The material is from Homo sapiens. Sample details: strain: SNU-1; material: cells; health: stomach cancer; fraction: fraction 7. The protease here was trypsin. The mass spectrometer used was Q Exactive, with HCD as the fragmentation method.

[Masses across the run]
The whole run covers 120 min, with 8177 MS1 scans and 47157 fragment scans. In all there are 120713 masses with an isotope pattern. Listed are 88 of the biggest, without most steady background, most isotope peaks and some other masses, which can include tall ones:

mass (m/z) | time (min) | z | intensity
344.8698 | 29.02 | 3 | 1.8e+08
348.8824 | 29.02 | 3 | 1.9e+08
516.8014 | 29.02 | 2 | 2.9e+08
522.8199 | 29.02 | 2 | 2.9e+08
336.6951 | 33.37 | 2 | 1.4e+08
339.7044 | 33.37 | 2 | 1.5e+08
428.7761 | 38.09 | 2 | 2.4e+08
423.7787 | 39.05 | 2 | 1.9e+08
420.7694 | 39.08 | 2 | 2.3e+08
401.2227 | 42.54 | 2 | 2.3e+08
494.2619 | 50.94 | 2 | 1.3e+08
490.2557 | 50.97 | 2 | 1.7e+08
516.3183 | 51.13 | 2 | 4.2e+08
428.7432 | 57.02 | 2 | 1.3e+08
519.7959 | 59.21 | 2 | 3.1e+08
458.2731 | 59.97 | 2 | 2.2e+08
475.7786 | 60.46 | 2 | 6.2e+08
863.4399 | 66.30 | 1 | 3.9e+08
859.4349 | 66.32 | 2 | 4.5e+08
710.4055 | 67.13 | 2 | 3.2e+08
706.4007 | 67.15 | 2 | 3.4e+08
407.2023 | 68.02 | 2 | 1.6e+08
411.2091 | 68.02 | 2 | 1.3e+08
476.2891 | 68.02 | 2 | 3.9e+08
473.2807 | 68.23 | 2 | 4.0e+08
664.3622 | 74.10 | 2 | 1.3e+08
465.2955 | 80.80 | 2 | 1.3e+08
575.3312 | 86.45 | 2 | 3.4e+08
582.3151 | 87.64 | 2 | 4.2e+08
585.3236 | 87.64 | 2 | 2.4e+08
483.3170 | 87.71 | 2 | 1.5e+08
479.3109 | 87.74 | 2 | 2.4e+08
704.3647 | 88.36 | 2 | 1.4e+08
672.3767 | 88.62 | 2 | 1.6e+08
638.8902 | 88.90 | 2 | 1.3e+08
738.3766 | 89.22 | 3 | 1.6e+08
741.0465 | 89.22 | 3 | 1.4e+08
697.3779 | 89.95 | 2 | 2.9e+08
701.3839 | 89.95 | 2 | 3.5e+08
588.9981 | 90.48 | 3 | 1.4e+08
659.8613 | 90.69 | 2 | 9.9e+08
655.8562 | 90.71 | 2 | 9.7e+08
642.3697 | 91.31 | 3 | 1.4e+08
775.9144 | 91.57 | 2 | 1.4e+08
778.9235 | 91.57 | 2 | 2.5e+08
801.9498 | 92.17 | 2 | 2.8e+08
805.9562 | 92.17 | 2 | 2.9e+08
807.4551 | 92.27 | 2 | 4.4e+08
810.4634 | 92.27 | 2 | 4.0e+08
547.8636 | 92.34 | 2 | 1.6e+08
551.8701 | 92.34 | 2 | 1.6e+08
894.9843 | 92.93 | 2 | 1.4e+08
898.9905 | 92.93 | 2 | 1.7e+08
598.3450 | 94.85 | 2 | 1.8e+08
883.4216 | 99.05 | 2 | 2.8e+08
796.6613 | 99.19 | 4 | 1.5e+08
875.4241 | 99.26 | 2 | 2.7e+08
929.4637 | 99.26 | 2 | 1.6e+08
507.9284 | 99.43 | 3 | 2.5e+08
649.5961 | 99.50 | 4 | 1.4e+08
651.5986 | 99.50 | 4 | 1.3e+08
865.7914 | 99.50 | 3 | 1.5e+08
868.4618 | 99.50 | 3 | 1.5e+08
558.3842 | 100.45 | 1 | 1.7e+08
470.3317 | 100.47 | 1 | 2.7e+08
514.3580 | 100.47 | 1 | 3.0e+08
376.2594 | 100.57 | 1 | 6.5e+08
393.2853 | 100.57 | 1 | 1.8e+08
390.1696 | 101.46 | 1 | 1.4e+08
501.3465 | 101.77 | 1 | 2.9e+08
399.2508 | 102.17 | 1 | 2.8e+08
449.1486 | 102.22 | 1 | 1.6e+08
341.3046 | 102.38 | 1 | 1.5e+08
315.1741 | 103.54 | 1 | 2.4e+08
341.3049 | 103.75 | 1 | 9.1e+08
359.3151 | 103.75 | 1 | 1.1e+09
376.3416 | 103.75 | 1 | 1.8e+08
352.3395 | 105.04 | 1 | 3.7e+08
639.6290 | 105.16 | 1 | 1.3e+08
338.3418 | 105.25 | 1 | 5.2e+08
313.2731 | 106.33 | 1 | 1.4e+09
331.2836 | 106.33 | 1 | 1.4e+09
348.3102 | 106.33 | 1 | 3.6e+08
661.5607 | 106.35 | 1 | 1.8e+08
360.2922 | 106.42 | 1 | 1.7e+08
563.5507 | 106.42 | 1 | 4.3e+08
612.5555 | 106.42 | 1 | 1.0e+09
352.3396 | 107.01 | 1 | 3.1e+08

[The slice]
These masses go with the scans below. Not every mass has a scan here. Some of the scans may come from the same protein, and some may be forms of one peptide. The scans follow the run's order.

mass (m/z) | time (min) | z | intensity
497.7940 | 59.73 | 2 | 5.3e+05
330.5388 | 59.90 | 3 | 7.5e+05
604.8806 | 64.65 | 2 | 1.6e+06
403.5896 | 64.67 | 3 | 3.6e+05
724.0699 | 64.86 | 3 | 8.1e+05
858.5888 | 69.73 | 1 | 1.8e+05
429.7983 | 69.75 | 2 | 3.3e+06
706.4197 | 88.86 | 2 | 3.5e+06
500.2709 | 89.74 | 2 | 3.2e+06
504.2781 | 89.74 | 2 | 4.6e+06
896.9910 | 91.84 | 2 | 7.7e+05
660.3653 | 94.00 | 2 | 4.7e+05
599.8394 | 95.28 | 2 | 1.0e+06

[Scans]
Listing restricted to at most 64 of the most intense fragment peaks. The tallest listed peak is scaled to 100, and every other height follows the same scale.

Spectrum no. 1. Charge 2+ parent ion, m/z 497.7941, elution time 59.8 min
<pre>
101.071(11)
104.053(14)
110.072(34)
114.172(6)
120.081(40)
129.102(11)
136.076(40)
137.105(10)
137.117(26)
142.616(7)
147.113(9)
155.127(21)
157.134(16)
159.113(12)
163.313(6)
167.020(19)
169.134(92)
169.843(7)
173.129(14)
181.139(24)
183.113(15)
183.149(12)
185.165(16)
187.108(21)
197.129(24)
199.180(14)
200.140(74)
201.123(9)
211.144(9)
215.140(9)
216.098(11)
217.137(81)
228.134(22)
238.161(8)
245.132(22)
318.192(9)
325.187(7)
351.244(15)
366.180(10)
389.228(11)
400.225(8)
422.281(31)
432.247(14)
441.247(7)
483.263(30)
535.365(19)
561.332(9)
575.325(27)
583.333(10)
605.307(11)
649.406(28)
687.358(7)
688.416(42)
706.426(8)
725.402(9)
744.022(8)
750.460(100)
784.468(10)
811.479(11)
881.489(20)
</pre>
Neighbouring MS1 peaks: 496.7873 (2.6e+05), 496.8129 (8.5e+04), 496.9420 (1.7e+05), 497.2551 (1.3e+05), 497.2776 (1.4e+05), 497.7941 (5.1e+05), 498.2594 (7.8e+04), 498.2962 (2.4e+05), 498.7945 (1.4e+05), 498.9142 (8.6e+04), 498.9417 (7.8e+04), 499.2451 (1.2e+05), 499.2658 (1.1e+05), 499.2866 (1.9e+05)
Peptide candidates: {"LMTNLALGR[+6.0201]": "very strong"}
From: Cytoplasmic tRNA 2-thiolation protein 2 (CTU2, Q2VPK5)
Identified fragments: y1+ 181.139, y2+ 238.161, y3+ 351.244, y4+ 422.281, y5+ 535.365, y6+ 649.406, y7+ 750.460, y8+ 881.489, y8++ 441.247, b2+ 245.132, y8-H2O++ 432.247, a2+ 217.137, immonium M 104.053

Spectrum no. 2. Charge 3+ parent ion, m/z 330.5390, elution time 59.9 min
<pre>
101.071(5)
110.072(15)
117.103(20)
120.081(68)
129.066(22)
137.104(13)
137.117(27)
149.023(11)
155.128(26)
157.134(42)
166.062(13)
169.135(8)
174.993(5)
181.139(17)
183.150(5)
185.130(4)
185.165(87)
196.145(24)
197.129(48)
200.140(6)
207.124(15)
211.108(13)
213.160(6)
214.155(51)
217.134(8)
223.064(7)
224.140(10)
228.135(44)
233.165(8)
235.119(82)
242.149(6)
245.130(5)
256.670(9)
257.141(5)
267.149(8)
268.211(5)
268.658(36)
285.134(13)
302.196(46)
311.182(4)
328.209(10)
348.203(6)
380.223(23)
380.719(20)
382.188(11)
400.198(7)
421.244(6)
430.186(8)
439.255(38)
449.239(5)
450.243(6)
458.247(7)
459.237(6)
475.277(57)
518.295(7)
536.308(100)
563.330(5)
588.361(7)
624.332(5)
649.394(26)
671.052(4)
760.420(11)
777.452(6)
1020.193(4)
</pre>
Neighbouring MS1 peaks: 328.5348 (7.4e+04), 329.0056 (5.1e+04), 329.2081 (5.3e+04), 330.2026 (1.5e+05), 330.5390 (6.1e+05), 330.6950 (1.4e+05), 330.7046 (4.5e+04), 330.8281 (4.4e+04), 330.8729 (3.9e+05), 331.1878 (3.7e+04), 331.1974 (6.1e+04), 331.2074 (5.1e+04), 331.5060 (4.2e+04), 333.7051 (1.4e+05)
Peptide candidates: {"LVQIPHFK[+8.0142]": "very strong"}
From: Zinc finger protein ZPR1 (ZPR1, O75312)
Identified fragments: y1+ 155.128, y2+ 302.196, y3+ 439.255, y4+ 536.308, y4++ 268.658, y5+ 649.394, y5+++ 217.134, y6+ 777.452, b2+ 213.160, y1-H2O+ 137.117, y3-H2O+ 421.244, y4-H2O+ 518.295, y6-NH3+ 760.420, y6-NH3++ 380.719, a2+ 185.165, IPH internal 348.203, PHF internal 382.188, immonium Q 101.071, immonium H 110.072, immonium F 120.081

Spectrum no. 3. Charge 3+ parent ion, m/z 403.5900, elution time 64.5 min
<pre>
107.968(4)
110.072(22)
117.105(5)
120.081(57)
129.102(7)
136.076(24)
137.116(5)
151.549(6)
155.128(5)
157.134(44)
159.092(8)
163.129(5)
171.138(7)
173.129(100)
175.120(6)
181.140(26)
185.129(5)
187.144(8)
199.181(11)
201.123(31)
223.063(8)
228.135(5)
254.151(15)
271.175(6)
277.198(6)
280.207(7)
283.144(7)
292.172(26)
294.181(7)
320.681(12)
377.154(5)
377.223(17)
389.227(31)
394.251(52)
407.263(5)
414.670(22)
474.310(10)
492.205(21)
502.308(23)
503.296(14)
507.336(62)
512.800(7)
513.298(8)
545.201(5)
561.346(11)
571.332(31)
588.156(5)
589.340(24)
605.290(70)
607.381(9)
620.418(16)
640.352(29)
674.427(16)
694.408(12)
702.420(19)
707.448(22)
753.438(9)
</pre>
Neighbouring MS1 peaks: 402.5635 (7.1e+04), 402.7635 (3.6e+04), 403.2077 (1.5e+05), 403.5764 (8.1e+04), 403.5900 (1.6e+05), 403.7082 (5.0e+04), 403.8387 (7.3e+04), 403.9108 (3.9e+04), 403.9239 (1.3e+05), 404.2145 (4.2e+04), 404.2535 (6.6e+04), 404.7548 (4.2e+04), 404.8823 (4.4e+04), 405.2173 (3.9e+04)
Peptide candidates: {"R[+6.0201]EPLSLINVR[+6.0201]": "very strong"}
From: Serine/threonine-protein phosphatase PGAM5, mitochondrial (PGAM5, Q96HS1)
Identified fragments: y1+ 181.140, y2+ 280.207, y3+ 394.251, y4+ 507.336, y5+ 620.418, y6+ 707.448, b2+ 292.172, b3+ 389.227, b4+ 502.308, b5+ 589.340, b6+ 702.420, y1-H2O+ 163.129, y3-NH3+ 377.223, b5-H2O+ 571.332, a4+ 474.310, a5+ 561.346, a6+ 674.427

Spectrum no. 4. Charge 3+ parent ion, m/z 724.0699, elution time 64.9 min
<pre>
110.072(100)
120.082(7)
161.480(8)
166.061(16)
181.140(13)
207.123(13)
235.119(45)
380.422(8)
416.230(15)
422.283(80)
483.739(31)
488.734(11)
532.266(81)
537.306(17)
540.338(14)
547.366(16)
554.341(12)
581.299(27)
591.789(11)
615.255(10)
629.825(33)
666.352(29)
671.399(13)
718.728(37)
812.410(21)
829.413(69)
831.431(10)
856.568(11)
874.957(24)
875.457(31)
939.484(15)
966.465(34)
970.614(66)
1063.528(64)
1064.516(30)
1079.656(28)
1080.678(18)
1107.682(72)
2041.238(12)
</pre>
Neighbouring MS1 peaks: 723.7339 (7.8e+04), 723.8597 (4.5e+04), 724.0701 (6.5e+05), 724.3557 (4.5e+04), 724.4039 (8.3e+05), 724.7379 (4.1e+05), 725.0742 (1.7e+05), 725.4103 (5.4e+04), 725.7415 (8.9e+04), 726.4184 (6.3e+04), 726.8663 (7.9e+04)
Peptide candidates: {"LSALR[+6.0201]PIVNHPHYEDAGLR[+6.0201]": "very strong"}
From: Protein C-mannosyl-transferase DPY19L1 (DPY19L1, Q2PZI1)
Identified fragments: y1+ 181.140, y4+ 422.283, y5+ 537.306, y6+ 666.352, y7+ 829.413, y8+ 966.465, y8++ 483.739, y9+ 1063.528, y9++ 532.266, y14++ 812.410, b5+ 547.366, b8+ 856.568, b9+ 970.614, b10+ 1107.682, b10++ 554.341, b12++ 671.399, b15++ 874.957, y10-H2O++ 591.789, HP-CO internal 207.123, HP internal 235.119, immonium H 110.072, b15++ M+1 875.457

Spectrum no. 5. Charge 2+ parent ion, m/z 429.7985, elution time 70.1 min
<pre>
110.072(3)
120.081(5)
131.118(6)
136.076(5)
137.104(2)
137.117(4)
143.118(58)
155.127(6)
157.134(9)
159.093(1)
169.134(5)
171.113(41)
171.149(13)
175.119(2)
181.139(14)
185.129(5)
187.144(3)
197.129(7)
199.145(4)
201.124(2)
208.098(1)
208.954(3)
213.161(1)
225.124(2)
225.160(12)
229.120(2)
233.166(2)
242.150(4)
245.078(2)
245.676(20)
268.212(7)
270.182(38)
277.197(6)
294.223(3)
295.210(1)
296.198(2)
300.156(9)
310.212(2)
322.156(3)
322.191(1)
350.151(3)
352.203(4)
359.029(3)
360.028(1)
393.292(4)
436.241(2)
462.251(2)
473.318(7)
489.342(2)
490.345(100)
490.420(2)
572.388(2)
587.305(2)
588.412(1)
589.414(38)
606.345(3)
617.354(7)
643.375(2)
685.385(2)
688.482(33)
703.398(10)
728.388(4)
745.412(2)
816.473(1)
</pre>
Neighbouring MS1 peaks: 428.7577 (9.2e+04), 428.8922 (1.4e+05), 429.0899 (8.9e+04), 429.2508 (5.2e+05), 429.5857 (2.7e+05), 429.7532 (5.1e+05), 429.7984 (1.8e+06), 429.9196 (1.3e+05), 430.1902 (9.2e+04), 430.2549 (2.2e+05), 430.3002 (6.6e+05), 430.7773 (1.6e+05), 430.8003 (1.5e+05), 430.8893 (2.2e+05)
Peptide candidates: {"GLVVPVIR[+6.0201]": "very strong"}
From: Dihydrolipoyllysine-residue succinyltransferase component of 2-oxoglutarate dehydrogenase complex, mitochondrial (DLST, P36957)
Identified fragments: y1+ 181.139, y2+ 294.223, y3+ 393.292, y4+ 490.345, y4++ 245.676, y5+ 589.414, y5++ 295.210, y6+ 688.482, b2+ 171.113, b3+ 270.182, y2-NH3+ 277.197, y4-NH3+ 473.318, y5-NH3+ 572.388, a2+ 143.118, VP-CO internal 169.134, VV-CO internal 171.149, VP internal 197.129, VV internal 199.145, LV internal 213.161, VVP internal 296.198, PVI internal 310.212

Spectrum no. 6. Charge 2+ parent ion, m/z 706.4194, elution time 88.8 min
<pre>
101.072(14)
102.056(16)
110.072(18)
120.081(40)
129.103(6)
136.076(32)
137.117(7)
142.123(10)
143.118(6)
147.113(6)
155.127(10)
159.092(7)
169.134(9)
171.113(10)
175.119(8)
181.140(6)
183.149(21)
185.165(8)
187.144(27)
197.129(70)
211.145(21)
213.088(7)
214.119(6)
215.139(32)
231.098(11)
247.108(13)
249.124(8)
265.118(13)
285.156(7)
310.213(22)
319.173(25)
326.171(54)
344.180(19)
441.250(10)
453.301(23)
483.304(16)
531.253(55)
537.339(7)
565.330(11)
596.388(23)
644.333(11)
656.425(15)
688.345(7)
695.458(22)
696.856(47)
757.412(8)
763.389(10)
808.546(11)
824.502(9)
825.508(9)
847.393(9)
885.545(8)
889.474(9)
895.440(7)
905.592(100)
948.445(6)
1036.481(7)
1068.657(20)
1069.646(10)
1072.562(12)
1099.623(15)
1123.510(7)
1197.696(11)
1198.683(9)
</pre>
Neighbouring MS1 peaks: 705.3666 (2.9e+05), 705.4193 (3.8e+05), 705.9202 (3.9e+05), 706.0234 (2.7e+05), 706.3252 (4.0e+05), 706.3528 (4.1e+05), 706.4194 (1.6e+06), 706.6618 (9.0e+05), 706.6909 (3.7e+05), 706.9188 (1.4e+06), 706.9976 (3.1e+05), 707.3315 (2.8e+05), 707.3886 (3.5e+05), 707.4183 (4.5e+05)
Peptide candidates: {"LTEYPLVINTLK[+8.0142]": "very strong"}
From: Protein C-mannosyl-transferase DPY19L1 (DPY19L1, Q2PZI1)
Identified fragments: y1+ 155.127, y4+ 483.304, y5+ 596.388, y6+ 695.458, y7+ 808.546, y8+ 905.592, y8++ 453.301, y9+ 1068.657, y10+ 1197.696, b2+ 215.139, b3+ 344.180, y1-H2O+ 137.117, b2-H2O+ 197.129, b3-H2O+ 326.171, a2+ 187.144, PL-CO internal 183.149, PL internal 211.145, TE-H2O internal 213.088, TE internal 231.098, PLV internal 310.213, PLVIN internal 537.339, immonium E 102.056, immonium Y 136.076

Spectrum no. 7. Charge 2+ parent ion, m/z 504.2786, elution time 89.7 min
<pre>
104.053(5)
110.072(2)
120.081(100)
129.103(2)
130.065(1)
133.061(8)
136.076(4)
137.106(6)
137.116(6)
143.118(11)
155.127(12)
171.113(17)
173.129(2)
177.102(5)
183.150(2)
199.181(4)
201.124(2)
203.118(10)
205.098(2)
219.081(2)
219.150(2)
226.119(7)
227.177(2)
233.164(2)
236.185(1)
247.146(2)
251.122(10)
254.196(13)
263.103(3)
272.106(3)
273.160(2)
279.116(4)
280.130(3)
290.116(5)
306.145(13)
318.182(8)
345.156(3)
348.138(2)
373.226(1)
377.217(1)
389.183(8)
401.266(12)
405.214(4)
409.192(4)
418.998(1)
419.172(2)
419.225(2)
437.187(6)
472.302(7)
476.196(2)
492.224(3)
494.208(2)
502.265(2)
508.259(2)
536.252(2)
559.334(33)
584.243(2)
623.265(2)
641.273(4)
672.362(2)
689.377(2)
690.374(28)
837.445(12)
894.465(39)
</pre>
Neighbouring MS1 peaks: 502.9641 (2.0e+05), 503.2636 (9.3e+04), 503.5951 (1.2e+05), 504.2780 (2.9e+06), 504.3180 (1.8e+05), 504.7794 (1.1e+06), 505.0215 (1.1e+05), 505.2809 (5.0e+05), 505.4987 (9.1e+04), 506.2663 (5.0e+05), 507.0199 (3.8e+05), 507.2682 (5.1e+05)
Peptide candidates: {"LGFMSAFVK[+8.0142]": "very strong"}
From: Dihydrolipoyllysine-residue succinyltransferase component of 2-oxoglutarate dehydrogenase complex, mitochondrial (DLST, P36957)
Identified fragments: y1+ 155.127, y2+ 254.196, y3+ 401.266, y4+ 472.302, y5+ 559.334, y6+ 690.374, y7+ 837.445, y7++ 419.225, y8+ 894.465, b2+ 171.113, b3+ 318.182, b5+ 536.252, y1-H2O+ 137.116, y2-H2O+ 236.185, y6-H2O+ 672.362, a2+ 143.118, a5+ 508.259, GF-CO internal 177.102, GF internal 205.098, MS internal 219.081, FV-CO internal 219.150, FV internal 247.146, FM-CO internal 251.122, MSA-H2O internal 272.106, FM internal 279.116, MSA internal 290.116, SAF internal 306.145, SAFV internal 405.214, FMSA internal 437.187, immonium M 104.053, immonium F 120.081

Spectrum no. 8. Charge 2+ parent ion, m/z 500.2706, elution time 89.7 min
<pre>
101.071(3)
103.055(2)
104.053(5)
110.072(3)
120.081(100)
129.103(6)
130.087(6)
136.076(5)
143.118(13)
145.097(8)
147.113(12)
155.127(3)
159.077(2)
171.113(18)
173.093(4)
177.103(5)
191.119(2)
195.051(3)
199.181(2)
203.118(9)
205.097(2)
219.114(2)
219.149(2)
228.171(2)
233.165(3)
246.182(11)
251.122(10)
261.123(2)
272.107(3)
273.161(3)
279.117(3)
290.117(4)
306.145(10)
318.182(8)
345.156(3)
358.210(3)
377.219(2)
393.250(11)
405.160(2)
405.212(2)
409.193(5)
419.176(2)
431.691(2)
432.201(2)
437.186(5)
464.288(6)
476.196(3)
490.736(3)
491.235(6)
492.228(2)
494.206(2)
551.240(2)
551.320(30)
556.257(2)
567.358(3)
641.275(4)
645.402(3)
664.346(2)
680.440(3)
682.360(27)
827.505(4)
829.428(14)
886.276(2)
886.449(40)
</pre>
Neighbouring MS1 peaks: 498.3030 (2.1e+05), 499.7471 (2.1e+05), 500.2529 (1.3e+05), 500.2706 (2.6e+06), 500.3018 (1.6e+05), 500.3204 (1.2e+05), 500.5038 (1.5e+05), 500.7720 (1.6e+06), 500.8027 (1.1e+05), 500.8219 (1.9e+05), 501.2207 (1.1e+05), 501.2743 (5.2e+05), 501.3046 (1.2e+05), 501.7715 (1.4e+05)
Compared with scan 7, the neutral mass is about 8.02 Da lighter. Recurring here: that scan's b2+ and b3+. Shifted by that mass: scan 7's y1+ to 147.113, y2+ to 246.182, y3+ to 393.250, y4+ to 464.288, y5+ to 551.320.
Peptide candidates: {"LGFMSAFVK": "very strong"}
From: Dihydrolipoyllysine-residue succinyltransferase component of 2-oxoglutarate dehydrogenase complex, mitochondrial (DLST, P36957)
Identified fragments: y1+ 147.113, y2+ 246.182, y3+ 393.250, y4+ 464.288, y5+ 551.320, y6+ 682.360, y7+ 829.428, y8+ 886.449, b2+ 171.113, b3+ 318.182, y1-H2O+ 129.103, y1-NH3+ 130.087, y2-H2O+ 228.171, y6-H2O+ 664.346, a2+ 143.118, SA internal 159.077, GF-CO internal 177.103, AF-CO internal 191.119, GF internal 205.097, AF internal 219.114, FM-CO internal 251.122, MSA-H2O internal 272.107, FM internal 279.117, MSA internal 290.117, SAF internal 306.145, SAFV internal 405.212, FMSA internal 437.186, immonium M 104.053, immonium F 120.081

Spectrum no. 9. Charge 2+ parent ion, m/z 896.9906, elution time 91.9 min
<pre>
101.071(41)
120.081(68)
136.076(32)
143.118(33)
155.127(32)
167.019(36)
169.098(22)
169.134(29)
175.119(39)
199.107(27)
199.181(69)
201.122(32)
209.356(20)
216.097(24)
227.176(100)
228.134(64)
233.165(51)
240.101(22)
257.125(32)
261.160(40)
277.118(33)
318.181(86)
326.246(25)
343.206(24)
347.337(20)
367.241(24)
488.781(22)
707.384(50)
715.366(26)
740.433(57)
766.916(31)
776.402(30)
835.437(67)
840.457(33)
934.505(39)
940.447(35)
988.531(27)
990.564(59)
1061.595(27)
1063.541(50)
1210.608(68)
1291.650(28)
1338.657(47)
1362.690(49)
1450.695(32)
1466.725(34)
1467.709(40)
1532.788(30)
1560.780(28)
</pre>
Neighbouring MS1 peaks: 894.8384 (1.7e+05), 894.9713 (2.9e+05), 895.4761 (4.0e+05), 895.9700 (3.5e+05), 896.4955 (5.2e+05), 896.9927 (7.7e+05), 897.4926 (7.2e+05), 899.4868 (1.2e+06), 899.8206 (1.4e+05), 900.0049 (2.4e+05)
Peptide candidates: {"IFGIADDAHIGNLLTSK[+8.0142]": "very strong"}
From: Protein C-mannosyl-transferase DPY19L1 (DPY19L1, Q2PZI1)
Identified fragments: y1+ 155.127, y3+ 343.206, y7+ 740.433, y9+ 990.564, y10+ 1061.595, y12+ 1291.650, y13+ 1362.690, y15+ 1532.788, y15++ 766.916, y16++ 840.457, b2+ 261.160, b3+ 318.181, b9+ 940.447, b15++ 776.402, a2+ 233.165, immonium F 120.081
Looks chimeric with: ILVQQFEVQLQQYR, charge 2, m/z 896.49; its peaks: y1+ 175.119, b2+ 227.176, y5+ 707.384, y6+ 835.437, y7+ 934.505, y8+ 1063.541, y9+ 1210.608, y11+ 1466.725

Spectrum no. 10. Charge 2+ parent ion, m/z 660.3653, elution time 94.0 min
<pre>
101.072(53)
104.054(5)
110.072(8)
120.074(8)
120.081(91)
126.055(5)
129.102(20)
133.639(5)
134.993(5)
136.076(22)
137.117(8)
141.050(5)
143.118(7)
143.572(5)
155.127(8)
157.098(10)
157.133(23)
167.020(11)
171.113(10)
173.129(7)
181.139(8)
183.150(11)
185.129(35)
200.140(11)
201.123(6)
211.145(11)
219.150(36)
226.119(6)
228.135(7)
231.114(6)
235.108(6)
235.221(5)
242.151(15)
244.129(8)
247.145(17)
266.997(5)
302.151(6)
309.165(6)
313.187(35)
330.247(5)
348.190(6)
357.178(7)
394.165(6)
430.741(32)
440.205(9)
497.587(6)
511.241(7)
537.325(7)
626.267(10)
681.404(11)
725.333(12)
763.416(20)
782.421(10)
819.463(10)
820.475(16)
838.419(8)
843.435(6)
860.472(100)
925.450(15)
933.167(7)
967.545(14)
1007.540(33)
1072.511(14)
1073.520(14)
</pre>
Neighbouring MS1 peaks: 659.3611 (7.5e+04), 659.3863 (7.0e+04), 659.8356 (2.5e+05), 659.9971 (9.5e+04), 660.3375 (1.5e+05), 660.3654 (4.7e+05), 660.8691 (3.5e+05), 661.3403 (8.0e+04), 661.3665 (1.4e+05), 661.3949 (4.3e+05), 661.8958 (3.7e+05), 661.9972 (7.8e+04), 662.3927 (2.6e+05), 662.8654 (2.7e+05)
Peptide candidates: {"ALQFPPEGWLR[+6.0201]": "very strong"}
From: Serine/threonine-protein phosphatase PGAM5, mitochondrial (PGAM5, Q96HS1)
Identified fragments: y1+ 181.139, y4+ 537.325, y6+ 763.416, y7+ 860.472, y7++ 430.741, y8+ 1007.540, b2+ 185.129, b3+ 313.187, a2+ 157.133, LQ internal 242.151, immonium Q 101.072, immonium F 120.081

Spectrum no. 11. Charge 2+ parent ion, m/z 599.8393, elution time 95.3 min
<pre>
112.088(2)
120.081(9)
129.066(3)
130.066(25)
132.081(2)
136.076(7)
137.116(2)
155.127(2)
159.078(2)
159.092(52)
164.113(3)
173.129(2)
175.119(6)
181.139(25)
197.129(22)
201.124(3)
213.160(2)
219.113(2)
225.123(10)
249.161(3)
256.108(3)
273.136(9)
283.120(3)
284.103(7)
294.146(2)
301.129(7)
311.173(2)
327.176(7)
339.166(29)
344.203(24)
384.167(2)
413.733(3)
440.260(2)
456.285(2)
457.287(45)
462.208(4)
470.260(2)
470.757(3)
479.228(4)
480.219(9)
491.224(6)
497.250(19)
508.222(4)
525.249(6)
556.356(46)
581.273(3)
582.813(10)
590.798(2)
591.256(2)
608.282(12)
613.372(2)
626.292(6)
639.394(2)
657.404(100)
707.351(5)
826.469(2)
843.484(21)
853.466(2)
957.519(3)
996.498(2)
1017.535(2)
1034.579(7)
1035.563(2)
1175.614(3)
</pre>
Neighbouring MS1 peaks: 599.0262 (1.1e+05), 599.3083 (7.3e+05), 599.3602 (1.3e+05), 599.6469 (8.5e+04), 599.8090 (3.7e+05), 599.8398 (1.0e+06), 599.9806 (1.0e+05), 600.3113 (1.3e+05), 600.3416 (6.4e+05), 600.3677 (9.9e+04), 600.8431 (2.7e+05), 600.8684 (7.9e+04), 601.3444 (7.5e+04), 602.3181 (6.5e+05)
Peptide candidates: {"QINWTVLYR[+6.0201]": "very strong"}
From: Large ribosomal subunit protein eL24 (RPL24, P83731)
Identified fragments: y1+ 181.139, y2+ 344.203, y3+ 457.287, y4+ 556.356, y5+ 657.404, y6+ 843.484, y7+ 957.519, y1-NH3+ 164.113, y2-NH3+ 327.176, y3-NH3+ 440.260, y5-H2O+ 639.394, y6-NH3++ 413.733, y7-H2O++ 470.260, y7-NH3++ 470.757, b2-NH3+ 225.123, b3-NH3+ 339.166, b4-NH3+ 525.249, b5-NH3+ 626.292, TV-CO internal 173.129, TV internal 201.124, VL internal 213.160, NW-CO internal 273.136, NW internal 301.129, immonium Y 136.076, immonium W 159.092

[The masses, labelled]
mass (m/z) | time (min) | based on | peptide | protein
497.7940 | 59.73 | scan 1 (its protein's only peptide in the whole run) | LMTNLALGR[+6.0201] | CTU2 (rests on one peptide)
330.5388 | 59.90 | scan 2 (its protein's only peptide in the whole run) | LVQIPHFK[+8.0142] | ZPR1 (rests on one peptide)
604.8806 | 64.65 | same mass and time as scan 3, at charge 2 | R[+6.0201]EPLSLINVR[+6.0201] | PGAM5
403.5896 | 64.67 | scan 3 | R[+6.0201]EPLSLINVR[+6.0201] | PGAM5
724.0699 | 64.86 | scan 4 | LSALR[+6.0201]PIVNHPHYEDAGLR[+6.0201] | DPY19L1
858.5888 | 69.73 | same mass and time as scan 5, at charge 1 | GLVVPVIR[+6.0201] | DLST
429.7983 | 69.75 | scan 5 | GLVVPVIR[+6.0201] | DLST
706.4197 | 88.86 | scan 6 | LTEYPLVINTLK[+8.0142] | DPY19L1
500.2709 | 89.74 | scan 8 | LGFMSAFVK | DLST
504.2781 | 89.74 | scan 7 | LGFMSAFVK[+8.0142] | DLST
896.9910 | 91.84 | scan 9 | IFGIADDAHIGNLLTSK[+8.0142] | DPY19L1
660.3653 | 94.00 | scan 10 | ALQFPPEGWLR[+6.0201] | PGAM5
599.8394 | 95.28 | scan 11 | QINWTVLYR[+6.0201] | RPL24

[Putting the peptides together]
- Scans 3 and 10: 2 peptides of Serine/threonine-protein phosphatase PGAM5, mitochondrial (PGAM5, Q96HS1). These scans cover residues 65-74 and 241-251 of its 289 residues.
- Scans 4, 6 and 9: 3 peptides of Protein C-mannosyl-transferase DPY19L1 (DPY19L1, Q2PZI1). These scans cover residues 92-103, 361-377 and 564-582 of its 675 residues.
- Scans 5, 7 and 8: 2 peptides of Dihydrolipoyllysine-residue succinyltransferase component of 2-oxoglutarate dehydrogenase complex, mitochondrial (DLST, P36957). These scans cover residues 278-286 and 326-333 of its 453 residues.